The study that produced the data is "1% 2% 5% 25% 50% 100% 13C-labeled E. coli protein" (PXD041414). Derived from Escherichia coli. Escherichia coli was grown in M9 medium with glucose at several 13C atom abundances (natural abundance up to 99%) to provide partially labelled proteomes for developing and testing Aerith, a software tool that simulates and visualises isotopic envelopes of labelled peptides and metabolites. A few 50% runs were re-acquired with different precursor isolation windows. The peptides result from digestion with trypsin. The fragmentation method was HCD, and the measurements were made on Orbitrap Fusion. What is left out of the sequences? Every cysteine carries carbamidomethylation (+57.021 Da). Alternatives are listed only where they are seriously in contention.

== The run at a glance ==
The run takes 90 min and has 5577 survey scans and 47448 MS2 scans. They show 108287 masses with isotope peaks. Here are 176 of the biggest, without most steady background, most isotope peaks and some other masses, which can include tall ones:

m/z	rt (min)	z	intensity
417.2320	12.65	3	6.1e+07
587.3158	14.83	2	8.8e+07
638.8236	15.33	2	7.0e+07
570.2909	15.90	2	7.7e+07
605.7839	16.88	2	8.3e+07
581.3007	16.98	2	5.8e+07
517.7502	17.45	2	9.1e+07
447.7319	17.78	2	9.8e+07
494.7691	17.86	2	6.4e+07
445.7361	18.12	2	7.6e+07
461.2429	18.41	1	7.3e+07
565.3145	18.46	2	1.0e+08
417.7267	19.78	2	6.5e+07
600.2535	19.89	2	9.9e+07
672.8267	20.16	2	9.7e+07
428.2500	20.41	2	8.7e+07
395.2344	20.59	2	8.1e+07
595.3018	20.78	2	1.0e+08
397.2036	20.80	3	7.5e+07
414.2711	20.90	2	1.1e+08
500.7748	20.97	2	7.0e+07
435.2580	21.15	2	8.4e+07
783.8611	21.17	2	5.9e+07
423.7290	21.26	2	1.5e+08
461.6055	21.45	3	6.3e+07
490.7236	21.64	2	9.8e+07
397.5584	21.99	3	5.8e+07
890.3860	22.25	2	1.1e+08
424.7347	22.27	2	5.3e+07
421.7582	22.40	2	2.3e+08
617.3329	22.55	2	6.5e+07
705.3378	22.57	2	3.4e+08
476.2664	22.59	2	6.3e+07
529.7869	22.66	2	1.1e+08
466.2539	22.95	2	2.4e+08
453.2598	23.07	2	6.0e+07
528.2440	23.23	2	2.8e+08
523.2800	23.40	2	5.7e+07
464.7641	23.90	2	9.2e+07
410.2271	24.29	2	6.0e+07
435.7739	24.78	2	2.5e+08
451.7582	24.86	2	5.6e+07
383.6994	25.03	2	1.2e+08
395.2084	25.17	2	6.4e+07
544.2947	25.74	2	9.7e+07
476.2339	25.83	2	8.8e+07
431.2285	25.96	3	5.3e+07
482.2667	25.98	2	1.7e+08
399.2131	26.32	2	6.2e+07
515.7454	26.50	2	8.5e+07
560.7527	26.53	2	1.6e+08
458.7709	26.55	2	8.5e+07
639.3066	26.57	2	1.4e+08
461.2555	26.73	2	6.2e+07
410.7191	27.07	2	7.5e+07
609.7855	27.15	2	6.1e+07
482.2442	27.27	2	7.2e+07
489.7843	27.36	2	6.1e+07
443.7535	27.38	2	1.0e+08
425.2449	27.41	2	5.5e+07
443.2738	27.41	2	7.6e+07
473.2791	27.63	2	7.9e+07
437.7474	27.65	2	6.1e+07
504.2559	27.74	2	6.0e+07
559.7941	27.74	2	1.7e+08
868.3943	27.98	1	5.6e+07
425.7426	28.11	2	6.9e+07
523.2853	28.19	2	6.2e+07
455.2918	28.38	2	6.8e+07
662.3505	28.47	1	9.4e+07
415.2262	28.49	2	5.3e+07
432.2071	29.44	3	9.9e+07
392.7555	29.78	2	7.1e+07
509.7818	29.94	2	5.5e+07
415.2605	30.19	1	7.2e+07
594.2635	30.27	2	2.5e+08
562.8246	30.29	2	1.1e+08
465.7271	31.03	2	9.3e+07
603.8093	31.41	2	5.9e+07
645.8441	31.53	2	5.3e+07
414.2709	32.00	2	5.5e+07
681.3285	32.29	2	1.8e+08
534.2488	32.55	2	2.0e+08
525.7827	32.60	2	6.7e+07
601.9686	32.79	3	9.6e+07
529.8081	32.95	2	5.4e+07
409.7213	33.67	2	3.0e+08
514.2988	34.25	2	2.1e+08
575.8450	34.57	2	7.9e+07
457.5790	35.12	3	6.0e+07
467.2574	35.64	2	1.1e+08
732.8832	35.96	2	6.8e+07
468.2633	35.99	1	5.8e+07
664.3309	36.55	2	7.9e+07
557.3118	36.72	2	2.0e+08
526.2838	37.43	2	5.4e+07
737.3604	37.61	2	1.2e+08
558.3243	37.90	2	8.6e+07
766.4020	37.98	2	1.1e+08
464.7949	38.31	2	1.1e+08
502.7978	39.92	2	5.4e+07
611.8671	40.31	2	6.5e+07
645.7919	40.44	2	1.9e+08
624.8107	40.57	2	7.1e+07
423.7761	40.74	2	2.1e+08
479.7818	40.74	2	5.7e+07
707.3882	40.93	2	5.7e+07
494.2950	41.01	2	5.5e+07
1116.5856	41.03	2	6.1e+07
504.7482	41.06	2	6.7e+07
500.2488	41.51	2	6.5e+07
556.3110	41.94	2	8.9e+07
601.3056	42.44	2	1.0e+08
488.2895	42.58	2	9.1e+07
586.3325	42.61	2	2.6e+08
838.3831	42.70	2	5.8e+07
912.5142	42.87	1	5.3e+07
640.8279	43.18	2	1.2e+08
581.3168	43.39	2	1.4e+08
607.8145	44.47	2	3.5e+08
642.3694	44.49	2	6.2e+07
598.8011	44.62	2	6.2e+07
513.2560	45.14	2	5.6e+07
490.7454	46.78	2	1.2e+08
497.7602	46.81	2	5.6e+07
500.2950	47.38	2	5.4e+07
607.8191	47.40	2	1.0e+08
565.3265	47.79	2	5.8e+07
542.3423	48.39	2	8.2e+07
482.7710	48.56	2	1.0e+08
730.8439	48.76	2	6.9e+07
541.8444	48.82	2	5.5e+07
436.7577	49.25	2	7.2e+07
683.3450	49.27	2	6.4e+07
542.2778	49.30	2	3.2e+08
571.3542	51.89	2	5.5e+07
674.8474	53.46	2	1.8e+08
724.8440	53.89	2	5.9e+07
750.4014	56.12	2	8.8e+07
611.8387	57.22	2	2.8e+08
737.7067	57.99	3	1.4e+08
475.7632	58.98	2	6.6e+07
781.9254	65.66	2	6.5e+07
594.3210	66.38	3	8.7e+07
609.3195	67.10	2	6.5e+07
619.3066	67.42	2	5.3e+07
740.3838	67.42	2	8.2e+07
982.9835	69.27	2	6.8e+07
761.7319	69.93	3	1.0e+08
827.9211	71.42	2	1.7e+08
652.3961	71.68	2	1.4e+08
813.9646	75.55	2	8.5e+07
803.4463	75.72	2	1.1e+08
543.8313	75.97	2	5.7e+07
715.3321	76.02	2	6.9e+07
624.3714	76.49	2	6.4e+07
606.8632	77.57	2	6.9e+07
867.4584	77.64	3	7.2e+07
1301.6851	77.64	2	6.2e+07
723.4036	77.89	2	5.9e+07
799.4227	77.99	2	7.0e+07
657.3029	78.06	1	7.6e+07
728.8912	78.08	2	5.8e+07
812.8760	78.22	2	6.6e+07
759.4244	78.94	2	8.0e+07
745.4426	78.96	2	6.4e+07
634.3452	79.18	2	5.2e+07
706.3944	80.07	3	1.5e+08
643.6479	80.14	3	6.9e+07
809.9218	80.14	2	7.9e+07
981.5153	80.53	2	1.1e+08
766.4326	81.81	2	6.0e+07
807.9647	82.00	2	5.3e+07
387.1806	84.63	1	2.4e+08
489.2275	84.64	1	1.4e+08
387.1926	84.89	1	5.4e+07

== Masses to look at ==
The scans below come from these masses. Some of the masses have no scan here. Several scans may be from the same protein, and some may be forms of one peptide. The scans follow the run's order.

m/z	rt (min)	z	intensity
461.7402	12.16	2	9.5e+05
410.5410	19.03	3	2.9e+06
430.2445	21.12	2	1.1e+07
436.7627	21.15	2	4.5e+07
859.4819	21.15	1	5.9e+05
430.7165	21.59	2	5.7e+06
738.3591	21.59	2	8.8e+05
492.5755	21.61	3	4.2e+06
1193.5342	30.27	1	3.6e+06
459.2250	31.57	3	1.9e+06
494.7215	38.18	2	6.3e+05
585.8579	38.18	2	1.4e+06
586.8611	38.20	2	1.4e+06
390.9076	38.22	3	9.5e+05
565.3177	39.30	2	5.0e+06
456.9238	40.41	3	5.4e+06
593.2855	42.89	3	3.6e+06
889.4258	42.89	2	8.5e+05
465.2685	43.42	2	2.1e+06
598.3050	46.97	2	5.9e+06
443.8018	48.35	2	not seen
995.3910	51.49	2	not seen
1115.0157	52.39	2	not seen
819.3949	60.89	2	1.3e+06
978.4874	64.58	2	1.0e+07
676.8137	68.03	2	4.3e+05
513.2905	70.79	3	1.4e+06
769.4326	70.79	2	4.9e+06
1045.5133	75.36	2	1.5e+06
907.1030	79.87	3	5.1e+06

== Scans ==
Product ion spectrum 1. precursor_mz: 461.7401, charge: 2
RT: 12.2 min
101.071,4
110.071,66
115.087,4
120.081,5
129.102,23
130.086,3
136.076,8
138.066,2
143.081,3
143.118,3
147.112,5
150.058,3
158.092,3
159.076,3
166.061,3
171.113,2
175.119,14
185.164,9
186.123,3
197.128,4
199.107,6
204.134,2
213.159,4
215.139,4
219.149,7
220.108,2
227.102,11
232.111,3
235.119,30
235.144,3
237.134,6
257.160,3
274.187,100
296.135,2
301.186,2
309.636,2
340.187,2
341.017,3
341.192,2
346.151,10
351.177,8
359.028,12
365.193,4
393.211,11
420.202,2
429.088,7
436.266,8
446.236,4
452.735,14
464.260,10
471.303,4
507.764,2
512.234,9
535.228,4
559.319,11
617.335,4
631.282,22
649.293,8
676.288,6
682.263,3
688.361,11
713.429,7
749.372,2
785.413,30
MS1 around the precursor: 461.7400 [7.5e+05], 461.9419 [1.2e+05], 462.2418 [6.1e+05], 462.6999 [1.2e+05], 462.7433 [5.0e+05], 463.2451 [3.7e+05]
Likeliest peptide: HPEIGDVR (firm)
Source protein: 4-aminobutyrate aminotransferase GabT (gabT, P22256)
Ions assigned: 110.071 immonium H, 143.118 internal IG-CO, 158.092 y1-NH3, 171.113 internal IG, 175.119 y1, 199.107 internal PE-CO, 227.102 internal PE, 235.119 b2, 257.160 y2-NH3, 274.187 y2, 340.187 internal PEI, 346.151 b3-H2O, 393.211 y7++, 446.236 y4, 452.735 prec-H2O++, 512.234 internal PEIGD, 559.319 y5, 631.282 b6-H2O, 649.293 b6, 688.361 y6, 785.413 y7

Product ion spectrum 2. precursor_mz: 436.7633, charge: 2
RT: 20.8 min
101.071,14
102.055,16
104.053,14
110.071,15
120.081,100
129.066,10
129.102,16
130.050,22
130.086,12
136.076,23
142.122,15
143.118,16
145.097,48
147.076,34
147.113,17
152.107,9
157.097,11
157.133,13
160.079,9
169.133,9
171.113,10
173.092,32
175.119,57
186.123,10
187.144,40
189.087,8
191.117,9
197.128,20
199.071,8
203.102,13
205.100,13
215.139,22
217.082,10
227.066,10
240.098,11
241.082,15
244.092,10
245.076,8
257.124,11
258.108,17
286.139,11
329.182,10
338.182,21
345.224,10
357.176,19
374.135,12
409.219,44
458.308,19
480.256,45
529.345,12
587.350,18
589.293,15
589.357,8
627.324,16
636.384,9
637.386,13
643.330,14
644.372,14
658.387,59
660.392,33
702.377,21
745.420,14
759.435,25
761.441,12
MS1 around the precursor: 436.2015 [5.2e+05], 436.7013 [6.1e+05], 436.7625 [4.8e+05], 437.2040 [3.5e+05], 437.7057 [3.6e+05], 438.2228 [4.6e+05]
Likeliest peptide: LTAEIVAR (firm)
Source protein: 4-aminobutyrate aminotransferase GabT (gabT, P22256)
Ions assigned: 102.055 immonium E, 175.119 y1, 187.144 a2, 197.128 b2-H2O, 215.139 b2, 345.224 y3, 458.308 y4, 587.350 y5, 658.387 y6, 759.435 y7

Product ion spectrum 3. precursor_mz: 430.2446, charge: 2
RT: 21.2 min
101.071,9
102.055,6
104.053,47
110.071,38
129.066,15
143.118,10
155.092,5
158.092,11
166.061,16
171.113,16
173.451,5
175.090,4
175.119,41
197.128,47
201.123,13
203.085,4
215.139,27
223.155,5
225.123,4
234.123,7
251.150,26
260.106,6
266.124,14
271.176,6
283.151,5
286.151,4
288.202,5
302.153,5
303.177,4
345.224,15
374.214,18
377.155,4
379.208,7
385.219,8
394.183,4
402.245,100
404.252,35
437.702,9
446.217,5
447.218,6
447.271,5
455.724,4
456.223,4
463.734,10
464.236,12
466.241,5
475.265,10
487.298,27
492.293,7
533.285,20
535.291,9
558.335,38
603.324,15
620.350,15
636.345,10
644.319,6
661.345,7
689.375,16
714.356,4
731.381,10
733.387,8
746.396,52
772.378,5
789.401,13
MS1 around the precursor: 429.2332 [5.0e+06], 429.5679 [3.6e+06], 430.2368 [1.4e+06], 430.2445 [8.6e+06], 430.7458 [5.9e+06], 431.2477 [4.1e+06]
Likeliest peptide: IGMALAQR (firm)
Source protein: Glyoxylate/hydroxypyruvate reductase B (tkrA, P58220) (or a close relative)
Ions assigned: 101.071 immonium Q, 104.053 immonium M, 143.118 a2, 158.092 y1-NH3, 171.113 b2, 175.119 y1, 260.106 internal GMA, 286.151 y2-NH3, 302.153 b3, 303.177 y2, 374.214 y3, 487.298 y4, 558.335 y5, 689.375 y6, 746.396 y7

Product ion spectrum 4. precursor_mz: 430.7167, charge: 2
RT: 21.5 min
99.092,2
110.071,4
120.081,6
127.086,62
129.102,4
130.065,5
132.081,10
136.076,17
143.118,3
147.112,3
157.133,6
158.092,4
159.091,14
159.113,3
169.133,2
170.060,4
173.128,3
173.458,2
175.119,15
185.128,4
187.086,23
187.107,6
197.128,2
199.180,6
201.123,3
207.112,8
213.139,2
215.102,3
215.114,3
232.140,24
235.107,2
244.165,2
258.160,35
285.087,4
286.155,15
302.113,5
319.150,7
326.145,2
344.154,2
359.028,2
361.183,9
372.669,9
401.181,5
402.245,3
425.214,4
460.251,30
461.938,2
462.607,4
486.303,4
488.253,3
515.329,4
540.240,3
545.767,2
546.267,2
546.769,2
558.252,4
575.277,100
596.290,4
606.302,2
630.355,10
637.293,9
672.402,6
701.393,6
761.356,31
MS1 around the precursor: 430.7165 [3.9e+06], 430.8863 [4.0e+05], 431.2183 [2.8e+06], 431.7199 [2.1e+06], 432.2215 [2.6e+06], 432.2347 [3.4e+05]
Likeliest peptide: VWDVEGR (firm)
Source protein: 4-aminobutyrate aminotransferase GabT (gabT, P22256)
Ions assigned: 158.092 y1-NH3, 159.091 immonium W, 175.119 y1, 187.107 internal DV-CO, 215.102 internal DV, 215.114 y2-NH3, 232.140 y2, 258.160 a2, 286.155 b2, 302.113 internal WD, 344.154 y3-NH3, 361.183 y3, 372.669 y6-NH3++, 401.181 b3, 460.251 y4, 558.252 y5-NH3, 575.277 y5, 761.356 y6

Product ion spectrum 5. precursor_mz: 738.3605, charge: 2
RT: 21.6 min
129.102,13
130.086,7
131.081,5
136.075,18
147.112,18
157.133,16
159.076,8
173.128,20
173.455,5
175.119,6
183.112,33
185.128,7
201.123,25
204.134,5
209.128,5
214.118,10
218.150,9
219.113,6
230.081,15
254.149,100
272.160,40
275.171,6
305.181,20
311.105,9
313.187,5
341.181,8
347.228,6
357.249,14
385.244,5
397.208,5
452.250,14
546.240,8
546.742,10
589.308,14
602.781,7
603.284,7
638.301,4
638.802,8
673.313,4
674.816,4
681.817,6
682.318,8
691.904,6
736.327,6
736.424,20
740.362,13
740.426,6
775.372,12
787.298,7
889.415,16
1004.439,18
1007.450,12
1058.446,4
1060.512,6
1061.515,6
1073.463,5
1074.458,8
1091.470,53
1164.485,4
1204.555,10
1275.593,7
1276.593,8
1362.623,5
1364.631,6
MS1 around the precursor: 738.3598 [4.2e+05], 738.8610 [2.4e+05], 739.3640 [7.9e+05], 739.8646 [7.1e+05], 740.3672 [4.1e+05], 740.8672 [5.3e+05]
Likeliest peptide: ISALSDNGEHFSAK (firm)
Source protein: Lon protease (lon, P0A9M0)
Ions assigned: 129.102 y1-H2O, 130.086 y1-NH3, 131.081 internal SA-CO, 147.112 y1, 157.133 internal AL-CO, 159.076 internal SA, 173.128 a2, 183.112 b2-H2O, 185.128 internal AL, 201.123 b2, 218.150 y2, 254.149 b3-H2O, 272.160 b3, 305.181 y3, 357.249 a4, 385.244 b4, 452.250 y4, 546.240 y10++, 546.742 y10++ iso1, 589.308 y5, 602.781 y11++, 603.284 y11++ iso1, 638.301 y12++, 681.817 y13++, 682.318 y13++ iso1, 740.362 b8-H2O, 775.372 y7, 889.415 y8, 1004.439 y9, 1007.450 b10-NH3, 1073.463 y10-H2O, 1091.470 y10, 1204.555 y11, 1275.593 y12, 1276.593 y12 iso1, 1362.623 y13

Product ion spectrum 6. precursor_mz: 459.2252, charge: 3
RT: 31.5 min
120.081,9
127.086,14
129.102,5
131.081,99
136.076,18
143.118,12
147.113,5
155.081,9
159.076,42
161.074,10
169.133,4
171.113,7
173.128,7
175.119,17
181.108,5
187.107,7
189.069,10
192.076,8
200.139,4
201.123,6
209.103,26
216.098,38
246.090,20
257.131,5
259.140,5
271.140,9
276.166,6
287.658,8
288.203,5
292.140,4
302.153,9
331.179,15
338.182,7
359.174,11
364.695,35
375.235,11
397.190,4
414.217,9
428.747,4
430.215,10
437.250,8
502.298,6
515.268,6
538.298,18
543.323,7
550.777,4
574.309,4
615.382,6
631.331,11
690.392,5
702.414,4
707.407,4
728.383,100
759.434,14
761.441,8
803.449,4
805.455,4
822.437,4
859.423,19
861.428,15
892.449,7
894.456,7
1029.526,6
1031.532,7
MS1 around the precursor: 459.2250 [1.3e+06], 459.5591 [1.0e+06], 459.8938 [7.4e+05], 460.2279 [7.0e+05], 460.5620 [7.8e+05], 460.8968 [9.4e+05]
Likeliest peptide: SAGMGLMPGHVYR (firm)
Source protein: 4-aminobutyrate aminotransferase GabT (gabT, P22256)
Ions assigned: 127.086 internal PG-CO, 131.081 a2, 136.076 immonium Y, 143.118 internal GL-CO, 155.081 internal PG, 159.076 b2, 161.074 internal GM-CO, 171.113 internal GL, 175.119 y1, 189.069 internal GM, 216.098 b3, 246.090 internal GMG, 287.658 y4++, 292.140 internal PGH, 302.153 internal MGL, 338.182 y2, 359.174 internal GMGL, 364.695 y6++, 430.215 y7++, 437.250 y3, 515.268 y9++, 574.309 y4, 631.331 y5, 728.383 y6, 859.423 y7, 1029.526 y9

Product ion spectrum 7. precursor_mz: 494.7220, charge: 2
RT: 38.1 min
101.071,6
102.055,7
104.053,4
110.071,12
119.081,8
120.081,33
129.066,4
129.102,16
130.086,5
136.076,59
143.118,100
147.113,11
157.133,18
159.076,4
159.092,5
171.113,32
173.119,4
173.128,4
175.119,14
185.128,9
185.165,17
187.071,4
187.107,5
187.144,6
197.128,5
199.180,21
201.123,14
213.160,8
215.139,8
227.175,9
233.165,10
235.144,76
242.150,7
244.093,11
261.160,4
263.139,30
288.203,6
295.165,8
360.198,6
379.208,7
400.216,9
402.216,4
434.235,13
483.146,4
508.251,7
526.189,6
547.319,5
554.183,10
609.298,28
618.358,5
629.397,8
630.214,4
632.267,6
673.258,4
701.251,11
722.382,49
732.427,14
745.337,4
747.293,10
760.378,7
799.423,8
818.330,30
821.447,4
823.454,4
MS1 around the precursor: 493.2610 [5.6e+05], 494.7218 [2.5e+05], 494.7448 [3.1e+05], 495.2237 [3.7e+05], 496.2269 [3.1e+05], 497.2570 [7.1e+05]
Likeliest peptide: GLADDDHFV (tentative)
Source protein: Flavodoxin 1 (fldA, P61951), if the peptide is right
Ions assigned: 110.071 immonium H, 120.081 immonium F, 143.118 a2, 171.113 b2, 242.150 b3, 402.216 y3, 483.146 internal DDDH, 632.267 y5, 747.293 y6, 818.330 y7

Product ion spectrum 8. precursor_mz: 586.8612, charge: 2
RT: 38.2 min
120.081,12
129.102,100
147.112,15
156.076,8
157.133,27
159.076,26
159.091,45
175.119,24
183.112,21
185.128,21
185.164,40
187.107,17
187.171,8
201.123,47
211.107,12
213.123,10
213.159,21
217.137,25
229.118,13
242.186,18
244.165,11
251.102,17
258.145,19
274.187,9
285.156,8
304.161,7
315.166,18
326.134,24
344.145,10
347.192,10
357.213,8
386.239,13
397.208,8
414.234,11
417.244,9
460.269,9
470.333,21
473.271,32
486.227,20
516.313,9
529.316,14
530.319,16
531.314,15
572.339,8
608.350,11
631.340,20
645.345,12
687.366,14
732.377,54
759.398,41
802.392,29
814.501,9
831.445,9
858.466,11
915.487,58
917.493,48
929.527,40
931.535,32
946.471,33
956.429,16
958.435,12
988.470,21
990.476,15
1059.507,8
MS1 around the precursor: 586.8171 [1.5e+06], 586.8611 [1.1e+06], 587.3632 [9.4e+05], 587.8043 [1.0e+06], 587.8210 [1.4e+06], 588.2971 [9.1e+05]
Likeliest peptide: LKDGLLAIAEK with an M+2 precursor (good)
Source protein: 4-aminobutyrate aminotransferase GabT (gabT, P22256)
Ions assigned: 129.102 y1-H2O, 147.112 y1, 242.186 b2, 258.145 y2-H2O, 347.192 y3, 357.213 b3, 386.239 a4, 397.208 b4-NH3, 414.234 b4, 529.316 y10++, 531.314 y5, 814.501 y8, 929.527 y9

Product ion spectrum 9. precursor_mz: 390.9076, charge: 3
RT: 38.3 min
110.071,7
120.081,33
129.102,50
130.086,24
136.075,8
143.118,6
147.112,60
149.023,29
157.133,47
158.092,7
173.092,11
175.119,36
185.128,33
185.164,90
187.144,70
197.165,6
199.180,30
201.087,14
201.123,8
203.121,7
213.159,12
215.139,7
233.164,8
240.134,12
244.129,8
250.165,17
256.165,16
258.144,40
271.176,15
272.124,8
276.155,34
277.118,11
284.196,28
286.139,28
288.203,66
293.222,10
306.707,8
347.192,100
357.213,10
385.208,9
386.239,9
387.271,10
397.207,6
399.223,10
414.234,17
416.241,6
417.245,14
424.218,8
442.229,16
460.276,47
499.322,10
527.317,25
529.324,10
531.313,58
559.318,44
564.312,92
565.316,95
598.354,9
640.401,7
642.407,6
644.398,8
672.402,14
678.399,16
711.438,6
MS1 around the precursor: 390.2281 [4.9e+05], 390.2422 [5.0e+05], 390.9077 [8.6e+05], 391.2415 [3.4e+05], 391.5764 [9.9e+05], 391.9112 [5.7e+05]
Likeliest peptide: LKDGLLAIAEK (firm)
Source protein: 4-aminobutyrate aminotransferase GabT (gabT, P22256)
Ions assigned: 129.102 y1-H2O, 130.086 y1-NH3, 147.112 y1, 256.165 internal AIA, 258.144 y2-H2O, 276.155 y2, 284.196 internal GLL, 286.139 internal DGL, 347.192 y3, 357.213 b3, 385.208 internal AIAE, 386.239 a4, 397.207 b4-NH3, 399.223 internal DGLL, 414.234 b4, 460.276 y4, 499.322 a5, 527.317 b5, 531.313 y5, 640.401 b6, 644.398 y6, 711.438 b7

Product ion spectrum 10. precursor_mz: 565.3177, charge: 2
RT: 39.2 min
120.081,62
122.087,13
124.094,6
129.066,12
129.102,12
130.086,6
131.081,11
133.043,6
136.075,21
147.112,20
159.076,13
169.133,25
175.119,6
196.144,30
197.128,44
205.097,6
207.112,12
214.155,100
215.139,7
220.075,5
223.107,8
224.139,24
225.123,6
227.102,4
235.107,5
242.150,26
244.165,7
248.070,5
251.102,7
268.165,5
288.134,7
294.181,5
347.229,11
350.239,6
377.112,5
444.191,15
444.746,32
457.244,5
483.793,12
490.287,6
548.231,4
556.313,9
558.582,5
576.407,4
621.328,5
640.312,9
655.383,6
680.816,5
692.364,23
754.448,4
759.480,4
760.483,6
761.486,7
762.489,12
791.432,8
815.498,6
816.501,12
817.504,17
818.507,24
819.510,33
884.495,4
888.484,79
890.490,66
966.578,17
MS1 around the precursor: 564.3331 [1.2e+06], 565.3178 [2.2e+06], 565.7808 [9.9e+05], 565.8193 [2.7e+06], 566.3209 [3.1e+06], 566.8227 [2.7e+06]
Likeliest peptide: QIPVAMTLEK (firm)
Source protein: Homoserine kinase (thrB, Q8XA82)
Ions assigned: 129.102 y1-H2O, 130.086 y1-NH3, 147.112 y1, 214.155 a2, 224.139 b2-H2O, 225.123 b2-NH3, 242.150 b2, 268.165 internal PVA, 444.746 y8++, 490.287 y4, 556.313 prec-H2O++, 621.328 y5, 692.364 y6, 791.432 y7, 888.484 y8
Apparently also in the isolation window: CSEVVVYFK (2+, m/z 565.78): 248.070 b2, 294.181 y2, 377.112 b3, 457.244 y3, 655.383 y5, 754.448 y6

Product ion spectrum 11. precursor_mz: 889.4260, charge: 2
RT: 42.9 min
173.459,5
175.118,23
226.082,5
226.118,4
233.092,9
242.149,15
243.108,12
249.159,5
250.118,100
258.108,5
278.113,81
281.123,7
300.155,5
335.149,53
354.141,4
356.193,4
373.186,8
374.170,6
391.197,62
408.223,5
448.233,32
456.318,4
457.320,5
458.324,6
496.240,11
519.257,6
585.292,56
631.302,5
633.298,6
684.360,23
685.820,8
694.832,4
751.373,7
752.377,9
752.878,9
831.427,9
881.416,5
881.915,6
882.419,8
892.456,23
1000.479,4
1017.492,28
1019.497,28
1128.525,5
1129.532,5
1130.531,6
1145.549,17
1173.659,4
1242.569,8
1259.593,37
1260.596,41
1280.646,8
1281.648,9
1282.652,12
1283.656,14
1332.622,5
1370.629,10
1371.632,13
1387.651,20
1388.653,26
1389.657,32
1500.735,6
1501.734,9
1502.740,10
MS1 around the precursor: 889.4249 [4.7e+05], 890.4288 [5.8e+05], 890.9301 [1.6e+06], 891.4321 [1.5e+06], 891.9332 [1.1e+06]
Likeliest peptide: NYLQNQEGFVHICR (firm)
Source protein: Homoserine kinase (thrB, Q8XA82)
Ions assigned: 175.118 y1, 242.149 internal LQ, 243.108 internal QN, 250.118 a2, 258.108 internal QE, 278.113 b2, 335.149 y2, 356.193 internal LQN, 373.186 b3-H2O, 374.170 b3-NH3, 391.197 b3, 448.233 y3, 519.257 b4, 585.292 y4, 633.298 b5, 684.360 y5, 685.820 y11-NH3++, 831.427 y6, 1017.492 y8, 1128.525 y9-NH3, 1129.532 y9-NH3 iso1, 1130.531 y9-NH3 iso2, 1145.549 y9, 1242.569 y10-NH3, 1259.593 y10, 1260.596 y10 iso1, 1370.629 y11-NH3, 1371.632 y11-NH3 iso1, 1387.651 y11, 1388.653 y11 iso1, 1389.657 y11 iso2, 1500.735 y12, 1501.734 y12 iso1, 1502.740 y12 iso2

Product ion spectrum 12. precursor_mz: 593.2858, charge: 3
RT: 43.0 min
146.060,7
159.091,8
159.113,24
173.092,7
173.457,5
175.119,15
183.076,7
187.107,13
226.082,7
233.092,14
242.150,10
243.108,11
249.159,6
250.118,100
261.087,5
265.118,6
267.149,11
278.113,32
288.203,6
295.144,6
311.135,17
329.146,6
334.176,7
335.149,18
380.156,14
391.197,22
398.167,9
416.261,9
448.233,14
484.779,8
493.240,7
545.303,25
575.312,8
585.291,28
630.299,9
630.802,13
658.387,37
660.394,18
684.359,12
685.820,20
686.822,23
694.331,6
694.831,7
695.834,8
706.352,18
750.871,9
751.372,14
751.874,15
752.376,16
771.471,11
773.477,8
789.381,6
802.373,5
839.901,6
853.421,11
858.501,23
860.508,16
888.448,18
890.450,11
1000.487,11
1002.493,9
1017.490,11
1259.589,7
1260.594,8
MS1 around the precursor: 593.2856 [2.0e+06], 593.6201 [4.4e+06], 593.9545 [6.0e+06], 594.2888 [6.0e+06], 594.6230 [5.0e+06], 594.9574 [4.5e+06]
Same neutral mass as scan 11, in a different charge state and at about the same time. The peaks in common include scan 11's b3, y1, y2, y3, y4, y5, y8 and y10.
Likeliest peptide: NYLQNQEGFVHICR (firm)
Source protein: Homoserine kinase (thrB, Q8XA82)
Ions assigned: 175.119 y1, 250.118 a2, 261.087 b2-NH3, 278.113 b2, 335.149 y2, 391.197 b3, 448.233 y3, 585.291 y4, 630.299 y10++, 630.802 y10++ iso1, 684.359 y5, 685.820 y11-NH3++, 694.331 y11++, 694.831 y11++ iso1, 750.871 y12++, 751.372 y12++ iso1, 751.874 y12++ iso2, 752.376 y12++ iso3, 802.373 b13++, 888.448 y7, 1017.490 y8, 1259.589 y10, 1260.594 y10 iso1
Apparently also in the isolation window: SVFFMSQAAAK (2+, m/z 593.80): 187.107 b2, 334.176 b3, 575.312 y6, 706.352 y7, 853.421 y8, 1000.487 y9

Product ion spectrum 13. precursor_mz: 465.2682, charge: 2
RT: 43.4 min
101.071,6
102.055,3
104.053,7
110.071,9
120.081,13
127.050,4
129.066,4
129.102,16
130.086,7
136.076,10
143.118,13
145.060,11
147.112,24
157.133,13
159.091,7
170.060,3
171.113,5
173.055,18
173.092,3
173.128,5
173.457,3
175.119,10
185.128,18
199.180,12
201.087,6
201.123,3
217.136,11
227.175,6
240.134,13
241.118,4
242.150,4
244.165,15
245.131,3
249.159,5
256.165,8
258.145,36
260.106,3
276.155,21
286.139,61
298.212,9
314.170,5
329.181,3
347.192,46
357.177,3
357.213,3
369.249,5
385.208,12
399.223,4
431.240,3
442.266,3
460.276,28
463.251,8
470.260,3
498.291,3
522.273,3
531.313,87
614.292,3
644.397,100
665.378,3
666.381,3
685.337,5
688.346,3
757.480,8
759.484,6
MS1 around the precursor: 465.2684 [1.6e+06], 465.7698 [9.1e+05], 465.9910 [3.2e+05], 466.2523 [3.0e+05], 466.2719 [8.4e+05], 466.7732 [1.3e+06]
Relative to scan 9, this peptide measures about 241.18 Da lighter. Shared peaks include scan 9's y1, y2, y3, y4, y5 and y6. Moved by the same mass: that scan's b4 to 173.055 (b2 here), b5 to 286.139 (b3 here), b6 to 399.223 (b4 here), b7 to 470.260 (b5 here).
Likeliest peptide: DGLLAIAEK (firm)
Source protein: 4-aminobutyrate aminotransferase GabT (gabT, P22256)
Ions assigned: 102.055 immonium E, 129.102 y1-H2O, 130.086 y1-NH3, 143.118 internal GL-CO, 145.060 a2, 147.112 y1, 157.133 internal LA-CO, 171.113 internal GL, 173.055 b2, 173.092 internal AE-CO, 185.128 internal LA, 199.180 internal LL-CO, 201.087 internal AE, 227.175 internal LL, 256.165 internal AIA, 258.145 a3, 276.155 y2, 286.139 b3, 298.212 internal LLA, 314.170 internal IAE, 329.181 y3-H2O, 347.192 y3, 369.249 internal LAIA, 385.208 internal AIAE, 399.223 b4, 442.266 y4-H2O, 460.276 y4, 470.260 b5, 531.313 y5, 644.397 y6, 757.480 y7

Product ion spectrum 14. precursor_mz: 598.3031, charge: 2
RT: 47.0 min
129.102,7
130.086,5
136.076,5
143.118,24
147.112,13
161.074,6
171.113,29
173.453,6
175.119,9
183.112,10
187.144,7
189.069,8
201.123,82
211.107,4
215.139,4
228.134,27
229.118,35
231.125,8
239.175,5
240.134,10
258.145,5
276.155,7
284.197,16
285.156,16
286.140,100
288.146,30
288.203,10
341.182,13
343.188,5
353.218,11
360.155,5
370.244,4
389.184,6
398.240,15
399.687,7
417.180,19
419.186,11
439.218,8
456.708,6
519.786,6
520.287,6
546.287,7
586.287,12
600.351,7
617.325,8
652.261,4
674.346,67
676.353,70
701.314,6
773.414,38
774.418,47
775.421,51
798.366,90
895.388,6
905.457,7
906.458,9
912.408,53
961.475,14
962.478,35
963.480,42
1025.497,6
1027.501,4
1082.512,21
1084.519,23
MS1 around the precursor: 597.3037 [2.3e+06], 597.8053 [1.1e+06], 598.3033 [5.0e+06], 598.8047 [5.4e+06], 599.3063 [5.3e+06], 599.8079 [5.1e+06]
Likeliest peptide: LGINPDFYEK (firm)
Source protein: Lon protease (lon, P0A9M0)
Ions assigned: 129.102 y1-H2O, 130.086 y1-NH3, 136.076 immonium Y, 143.118 a2, 147.112 y1, 171.113 b2, 258.145 y2-H2O, 276.155 y2, 284.197 b3, 285.156 internal GIN, 360.155 internal PDF, 370.244 a4, 398.240 b4, 399.687 y6++, 439.218 y3, 456.708 y7++, 586.287 y4, 652.261 internal PDFYE, 701.314 y5, 798.366 y6, 895.388 y7-NH3, 912.408 y7, 1025.497 y8, 1082.512 y9

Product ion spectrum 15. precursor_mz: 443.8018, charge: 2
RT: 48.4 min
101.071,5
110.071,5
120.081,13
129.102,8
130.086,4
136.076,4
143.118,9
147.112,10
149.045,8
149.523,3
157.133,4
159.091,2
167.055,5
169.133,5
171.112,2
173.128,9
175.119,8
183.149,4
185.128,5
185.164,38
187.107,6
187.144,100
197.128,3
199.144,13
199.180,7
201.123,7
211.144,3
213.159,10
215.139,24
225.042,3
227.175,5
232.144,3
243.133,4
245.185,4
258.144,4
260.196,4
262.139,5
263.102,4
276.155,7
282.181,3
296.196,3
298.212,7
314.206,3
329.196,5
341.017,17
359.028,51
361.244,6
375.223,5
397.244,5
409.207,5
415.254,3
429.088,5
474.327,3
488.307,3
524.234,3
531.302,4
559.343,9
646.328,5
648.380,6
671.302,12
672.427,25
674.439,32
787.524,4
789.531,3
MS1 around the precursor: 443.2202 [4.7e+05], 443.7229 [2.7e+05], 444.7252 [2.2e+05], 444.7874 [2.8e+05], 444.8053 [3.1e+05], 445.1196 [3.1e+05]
Likeliest peptide: VISIITLK (firm)
Source protein: Orotate phosphoribosyltransferase (pyrE, Q8XD99)
Ions assigned: 129.102 y1-H2O, 130.086 y1-NH3, 147.112 y1, 185.164 a2, 213.159 b2, 260.196 y2, 282.181 b3-H2O, 361.244 y3, 474.327 y4, 674.439 y6, 787.524 y7

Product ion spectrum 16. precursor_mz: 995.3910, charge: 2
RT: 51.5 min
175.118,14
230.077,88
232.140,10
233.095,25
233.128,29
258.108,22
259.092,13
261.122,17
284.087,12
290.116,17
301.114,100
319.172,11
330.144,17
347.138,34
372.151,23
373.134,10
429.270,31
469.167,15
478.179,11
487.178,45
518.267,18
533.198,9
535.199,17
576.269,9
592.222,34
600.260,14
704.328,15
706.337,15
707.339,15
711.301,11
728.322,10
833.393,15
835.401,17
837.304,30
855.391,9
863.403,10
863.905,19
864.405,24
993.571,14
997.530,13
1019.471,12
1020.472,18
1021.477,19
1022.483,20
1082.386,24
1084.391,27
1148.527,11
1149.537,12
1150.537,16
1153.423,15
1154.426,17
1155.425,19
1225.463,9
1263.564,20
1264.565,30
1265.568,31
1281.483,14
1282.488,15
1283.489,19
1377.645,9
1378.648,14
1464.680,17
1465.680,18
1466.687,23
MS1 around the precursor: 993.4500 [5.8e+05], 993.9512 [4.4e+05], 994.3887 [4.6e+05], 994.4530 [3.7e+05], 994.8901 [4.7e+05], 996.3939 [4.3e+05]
Likeliest peptide: unassigned

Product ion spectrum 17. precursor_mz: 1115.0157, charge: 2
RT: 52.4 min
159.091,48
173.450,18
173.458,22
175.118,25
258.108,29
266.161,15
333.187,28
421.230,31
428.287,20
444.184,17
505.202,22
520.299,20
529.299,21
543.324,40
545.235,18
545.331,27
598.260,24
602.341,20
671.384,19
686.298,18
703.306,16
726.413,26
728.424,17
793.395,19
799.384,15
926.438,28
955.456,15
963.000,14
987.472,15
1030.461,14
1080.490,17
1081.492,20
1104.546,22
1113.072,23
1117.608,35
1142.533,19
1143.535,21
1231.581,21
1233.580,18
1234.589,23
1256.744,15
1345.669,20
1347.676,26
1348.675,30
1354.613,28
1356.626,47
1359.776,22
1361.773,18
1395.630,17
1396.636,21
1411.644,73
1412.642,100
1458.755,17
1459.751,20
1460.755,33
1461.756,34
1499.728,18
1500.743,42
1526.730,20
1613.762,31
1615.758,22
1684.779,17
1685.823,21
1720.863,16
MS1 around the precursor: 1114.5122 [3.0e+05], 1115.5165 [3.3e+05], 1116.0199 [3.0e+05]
Likeliest peptide: AGEWTASIGPDWYGTDVHHK with an M+2 precursor (firm)
Source protein: Glyoxylate/hydroxypyruvate reductase B (tkrA, P58220) (or a close relative)
Ions assigned: 159.091 immonium W, 258.108 b3, 266.161 y2-H2O, 421.230 y3, 444.184 b4, 520.299 y4, 545.235 b5, 598.260 b6-H2O, 703.306 b7, 793.395 y7, 1142.533 y9, 1143.535 y9 iso1, 1354.613 y11, 1411.644 y12, 1412.642 y12 iso1

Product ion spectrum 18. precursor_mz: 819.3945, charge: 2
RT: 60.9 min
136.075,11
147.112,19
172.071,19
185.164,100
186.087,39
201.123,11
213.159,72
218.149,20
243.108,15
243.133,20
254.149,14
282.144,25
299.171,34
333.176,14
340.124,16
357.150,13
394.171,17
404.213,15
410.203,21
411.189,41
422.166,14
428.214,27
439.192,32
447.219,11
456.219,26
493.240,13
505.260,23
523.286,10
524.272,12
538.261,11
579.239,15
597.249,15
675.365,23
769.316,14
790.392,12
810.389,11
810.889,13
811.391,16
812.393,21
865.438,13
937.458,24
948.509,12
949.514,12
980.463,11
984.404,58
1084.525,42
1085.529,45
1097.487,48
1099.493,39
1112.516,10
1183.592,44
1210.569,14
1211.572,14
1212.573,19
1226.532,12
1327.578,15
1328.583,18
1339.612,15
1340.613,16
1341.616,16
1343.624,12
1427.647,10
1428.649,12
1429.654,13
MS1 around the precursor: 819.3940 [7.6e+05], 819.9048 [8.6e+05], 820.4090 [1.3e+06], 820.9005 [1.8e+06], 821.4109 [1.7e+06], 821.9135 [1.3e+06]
Likeliest peptide: QGLEIISQCFDEAK (firm)
Source protein: 4-aminobutyrate aminotransferase GabT (gabT, P22256)
Ions assigned: 147.112 y1, 186.087 b2, 201.123 y2-NH3, 218.149 y2, 282.144 b3-NH3, 299.171 b3, 410.203 b4-H2O, 411.189 b4-NH3, 428.214 b4, 523.286 b5-H2O, 524.272 b5-NH3, 769.316 y6, 810.389 prec-H2O++, 810.889 prec-H2O++ iso1, 811.391 prec-H2O++ iso2, 984.404 y8, 1097.487 y9, 1210.569 y10, 1211.572 y10 iso1, 1212.573 y10 iso2, 1339.612 y11, 1340.613 y11 iso1, 1341.616 y11 iso2

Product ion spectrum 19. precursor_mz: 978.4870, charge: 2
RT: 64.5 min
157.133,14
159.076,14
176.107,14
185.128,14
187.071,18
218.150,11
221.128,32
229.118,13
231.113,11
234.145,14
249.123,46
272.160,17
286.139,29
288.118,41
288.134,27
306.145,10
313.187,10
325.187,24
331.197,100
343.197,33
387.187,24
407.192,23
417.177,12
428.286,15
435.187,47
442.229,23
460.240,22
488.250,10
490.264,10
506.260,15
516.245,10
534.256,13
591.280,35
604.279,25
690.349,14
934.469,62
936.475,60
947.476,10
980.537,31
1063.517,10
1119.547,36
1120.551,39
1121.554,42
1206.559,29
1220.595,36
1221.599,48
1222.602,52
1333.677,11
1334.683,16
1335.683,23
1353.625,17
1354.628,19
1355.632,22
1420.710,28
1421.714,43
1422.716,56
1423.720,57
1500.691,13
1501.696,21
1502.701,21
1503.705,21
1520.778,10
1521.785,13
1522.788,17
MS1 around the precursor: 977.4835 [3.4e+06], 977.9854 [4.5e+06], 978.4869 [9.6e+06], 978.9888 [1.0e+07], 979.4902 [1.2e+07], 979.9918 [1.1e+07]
Likeliest peptide: AITGIFFGSDTGNTENIAK (good)
Source protein: Flavodoxin 1 (fldA, P61951)
Ions assigned: 157.133 a2, 185.128 b2, 218.150 y2, 325.187 b4-H2O, 343.197 b4, 947.476 y9, 1206.559 y12, 1353.625 y13, 1354.628 y13 iso1, 1355.632 y13 iso2, 1500.691 y14, 1501.696 y14 iso1, 1502.701 y14 iso2, 1503.705 y14 iso3

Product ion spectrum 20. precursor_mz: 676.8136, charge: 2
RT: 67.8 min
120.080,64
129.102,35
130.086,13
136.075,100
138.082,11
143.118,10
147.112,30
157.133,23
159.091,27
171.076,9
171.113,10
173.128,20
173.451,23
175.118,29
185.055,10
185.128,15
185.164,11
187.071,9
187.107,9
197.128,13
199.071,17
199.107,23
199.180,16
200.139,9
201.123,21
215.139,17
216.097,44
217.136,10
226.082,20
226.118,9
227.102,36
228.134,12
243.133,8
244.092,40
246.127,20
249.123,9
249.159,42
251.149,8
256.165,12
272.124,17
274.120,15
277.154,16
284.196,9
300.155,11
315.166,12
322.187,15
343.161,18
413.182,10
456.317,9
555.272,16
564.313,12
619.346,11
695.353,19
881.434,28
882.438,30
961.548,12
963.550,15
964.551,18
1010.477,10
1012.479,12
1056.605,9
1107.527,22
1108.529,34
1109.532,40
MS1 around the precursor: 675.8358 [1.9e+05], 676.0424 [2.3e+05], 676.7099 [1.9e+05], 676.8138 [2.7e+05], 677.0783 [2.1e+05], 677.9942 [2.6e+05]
Likeliest peptide: NEPEWMLEFR with an M+2 precursor (firm)
Source protein: Iron-sulfur cluster assembly protein SufB (sufB, P77522)
Ions assigned: 120.080 immonium F, 159.091 immonium W, 175.118 y1, 216.097 a2, 226.082 b2-H2O, 244.092 b2, 322.187 y2, 413.182 internal PEW, 564.313 y4, 695.353 y5, 881.434 y6, 882.438 y6 iso1, 1010.477 y7, 1107.527 y8, 1108.529 y8 iso1, 1109.532 y8 iso2

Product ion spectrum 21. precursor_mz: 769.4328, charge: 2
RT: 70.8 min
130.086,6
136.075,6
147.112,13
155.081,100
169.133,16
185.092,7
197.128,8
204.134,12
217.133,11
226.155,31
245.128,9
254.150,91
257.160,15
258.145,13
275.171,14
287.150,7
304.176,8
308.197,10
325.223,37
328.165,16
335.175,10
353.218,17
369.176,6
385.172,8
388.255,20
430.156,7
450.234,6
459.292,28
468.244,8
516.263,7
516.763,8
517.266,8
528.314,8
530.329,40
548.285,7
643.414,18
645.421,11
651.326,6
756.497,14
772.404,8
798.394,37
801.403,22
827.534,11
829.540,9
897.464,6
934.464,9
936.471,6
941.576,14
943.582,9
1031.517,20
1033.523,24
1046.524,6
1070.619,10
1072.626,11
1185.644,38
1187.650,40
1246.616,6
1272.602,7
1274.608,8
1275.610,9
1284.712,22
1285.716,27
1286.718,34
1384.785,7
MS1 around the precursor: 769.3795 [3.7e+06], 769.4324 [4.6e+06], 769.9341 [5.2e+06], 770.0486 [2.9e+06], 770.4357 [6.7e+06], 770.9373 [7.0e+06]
Likeliest peptide: GPVVDENALIAALQK (firm)
Source protein: Glyoxylate/hydroxypyruvate reductase B (tkrA, P58220) (or a close relative)
Ions assigned: 130.086 y1-NH3, 147.112 y1, 155.081 b2, 169.133 internal PV-CO, 197.128 internal PV, 226.155 a3, 254.150 b3, 257.160 y2-H2O, 258.145 y2-NH3, 275.171 y2, 325.223 a4, 353.218 b4, 388.255 y3, 430.156 internal DENA, 450.234 b5-H2O, 459.292 y4, 468.244 b5, 530.329 y5, 643.414 y6, 756.497 y7, 827.534 y8, 941.576 y9, 1070.619 y10, 1185.644 y11, 1284.712 y12, 1285.716 y12 iso1, 1286.718 y12 iso2

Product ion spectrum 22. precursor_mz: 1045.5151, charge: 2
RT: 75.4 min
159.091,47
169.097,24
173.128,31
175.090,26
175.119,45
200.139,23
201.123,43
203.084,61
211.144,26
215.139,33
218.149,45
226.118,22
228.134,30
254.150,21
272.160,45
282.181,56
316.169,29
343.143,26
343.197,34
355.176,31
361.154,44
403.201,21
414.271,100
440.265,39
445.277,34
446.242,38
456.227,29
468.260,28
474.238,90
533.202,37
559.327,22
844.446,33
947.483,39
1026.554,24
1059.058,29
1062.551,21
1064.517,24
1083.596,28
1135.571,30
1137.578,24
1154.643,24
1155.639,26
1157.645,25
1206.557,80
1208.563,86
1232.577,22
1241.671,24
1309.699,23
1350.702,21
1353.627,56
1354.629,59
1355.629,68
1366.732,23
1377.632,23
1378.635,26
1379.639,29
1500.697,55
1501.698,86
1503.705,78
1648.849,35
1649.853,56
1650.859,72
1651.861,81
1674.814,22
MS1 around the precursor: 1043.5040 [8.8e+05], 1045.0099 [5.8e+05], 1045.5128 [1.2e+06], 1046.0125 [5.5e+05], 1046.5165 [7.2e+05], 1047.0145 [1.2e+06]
Likeliest peptide: MAITGIFFGSDTGNTENIAK with an M+3 precursor (good)
Source protein: Flavodoxin 1 (fldA, P61951)
Ions assigned: 175.090 a2, 200.139 y2-H2O, 201.123 y2-NH3, 203.084 b2, 218.149 y2, 254.150 internal ITG-H2O, 272.160 internal ITG, 316.169 b3, 343.197 internal AITG, 445.277 y4, 446.242 a5, 456.227 b5-H2O, 474.238 b5, 947.483 y9, 1206.557 y12, 1353.627 y13, 1354.629 y13 iso1, 1355.629 y13 iso2, 1500.697 y14, 1501.698 y14 iso1

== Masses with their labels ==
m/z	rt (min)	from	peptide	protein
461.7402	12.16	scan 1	HPEIGDVR	gabT
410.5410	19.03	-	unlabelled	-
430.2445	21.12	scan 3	IGMALAQR	tkrA (or a close relative)
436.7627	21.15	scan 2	LTAEIVAR	gabT
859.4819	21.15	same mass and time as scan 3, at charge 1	IGMALAQR	tkrA (or a close relative)
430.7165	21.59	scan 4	VWDVEGR	gabT
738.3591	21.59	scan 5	ISALSDNGEHFSAK	lon
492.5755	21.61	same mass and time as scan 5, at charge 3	ISALSDNGEHFSAK	lon
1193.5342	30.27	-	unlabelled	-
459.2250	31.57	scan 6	SAGMGLMPGHVYR	gabT
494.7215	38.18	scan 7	GLADDDHFV (uncertain)	fldA, if the peptide is right
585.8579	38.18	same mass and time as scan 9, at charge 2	LKDGLLAIAEK	gabT
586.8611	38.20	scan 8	LKDGLLAIAEK with an M+2 precursor	gabT
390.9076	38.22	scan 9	LKDGLLAIAEK	gabT
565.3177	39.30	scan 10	QIPVAMTLEK	thrB
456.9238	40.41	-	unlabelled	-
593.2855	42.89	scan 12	NYLQNQEGFVHICR	thrB
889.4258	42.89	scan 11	NYLQNQEGFVHICR	thrB
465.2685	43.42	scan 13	DGLLAIAEK	gabT
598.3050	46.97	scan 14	LGINPDFYEK	lon
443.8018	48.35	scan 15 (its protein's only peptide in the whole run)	VISIITLK	pyrE (rests on one peptide)
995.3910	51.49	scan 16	unlabelled	-
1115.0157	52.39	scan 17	AGEWTASIGPDWYGTDVHHK with an M+2 precursor	tkrA (or a close relative)
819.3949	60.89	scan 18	QGLEIISQCFDEAK	gabT
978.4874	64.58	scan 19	AITGIFFGSDTGNTENIAK	fldA
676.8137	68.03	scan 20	NEPEWMLEFR with an M+2 precursor	sufB
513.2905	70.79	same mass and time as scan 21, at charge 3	GPVVDENALIAALQK	tkrA (or a close relative)
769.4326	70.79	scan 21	GPVVDENALIAALQK	tkrA (or a close relative)
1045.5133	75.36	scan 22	MAITGIFFGSDTGNTENIAK with an M+3 precursor	fldA
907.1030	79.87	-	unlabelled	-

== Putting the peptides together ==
- Scans 1, 2, 4, 6, 8, 9, 13 and 18: 7 peptides of 4-aminobutyrate aminotransferase GabT (gabT, P22256). These scans cover residues 35-41, 156-168, 331-349, 372-379 and 412-425 of its 426 residues.
- Scans 3, 17 and 21: 3 peptides of Glyoxylate/hydroxypyruvate reductase B (tkrA, P58220). These scans cover residues 127-146, 156-163 and 238-252 of its 324 residues. Each could also come from a close relative.
- Scans 5 and 14: 2 peptides of Lon protease (lon, P0A9M0). These scans cover residues 100-113 and 652-661 of its 784 residues.
- Scans 10, 11 and 12: 2 peptides of Homoserine kinase (thrB, Q8XA82). These scans cover residues 79-88 and 286-299 of its 310 residues.
- Scans 19 and 22: 2 peptides of Flavodoxin 1 (fldA, P61951). These scans cover residues 1-20 of its 176 residues. Scan 7 may belong here too.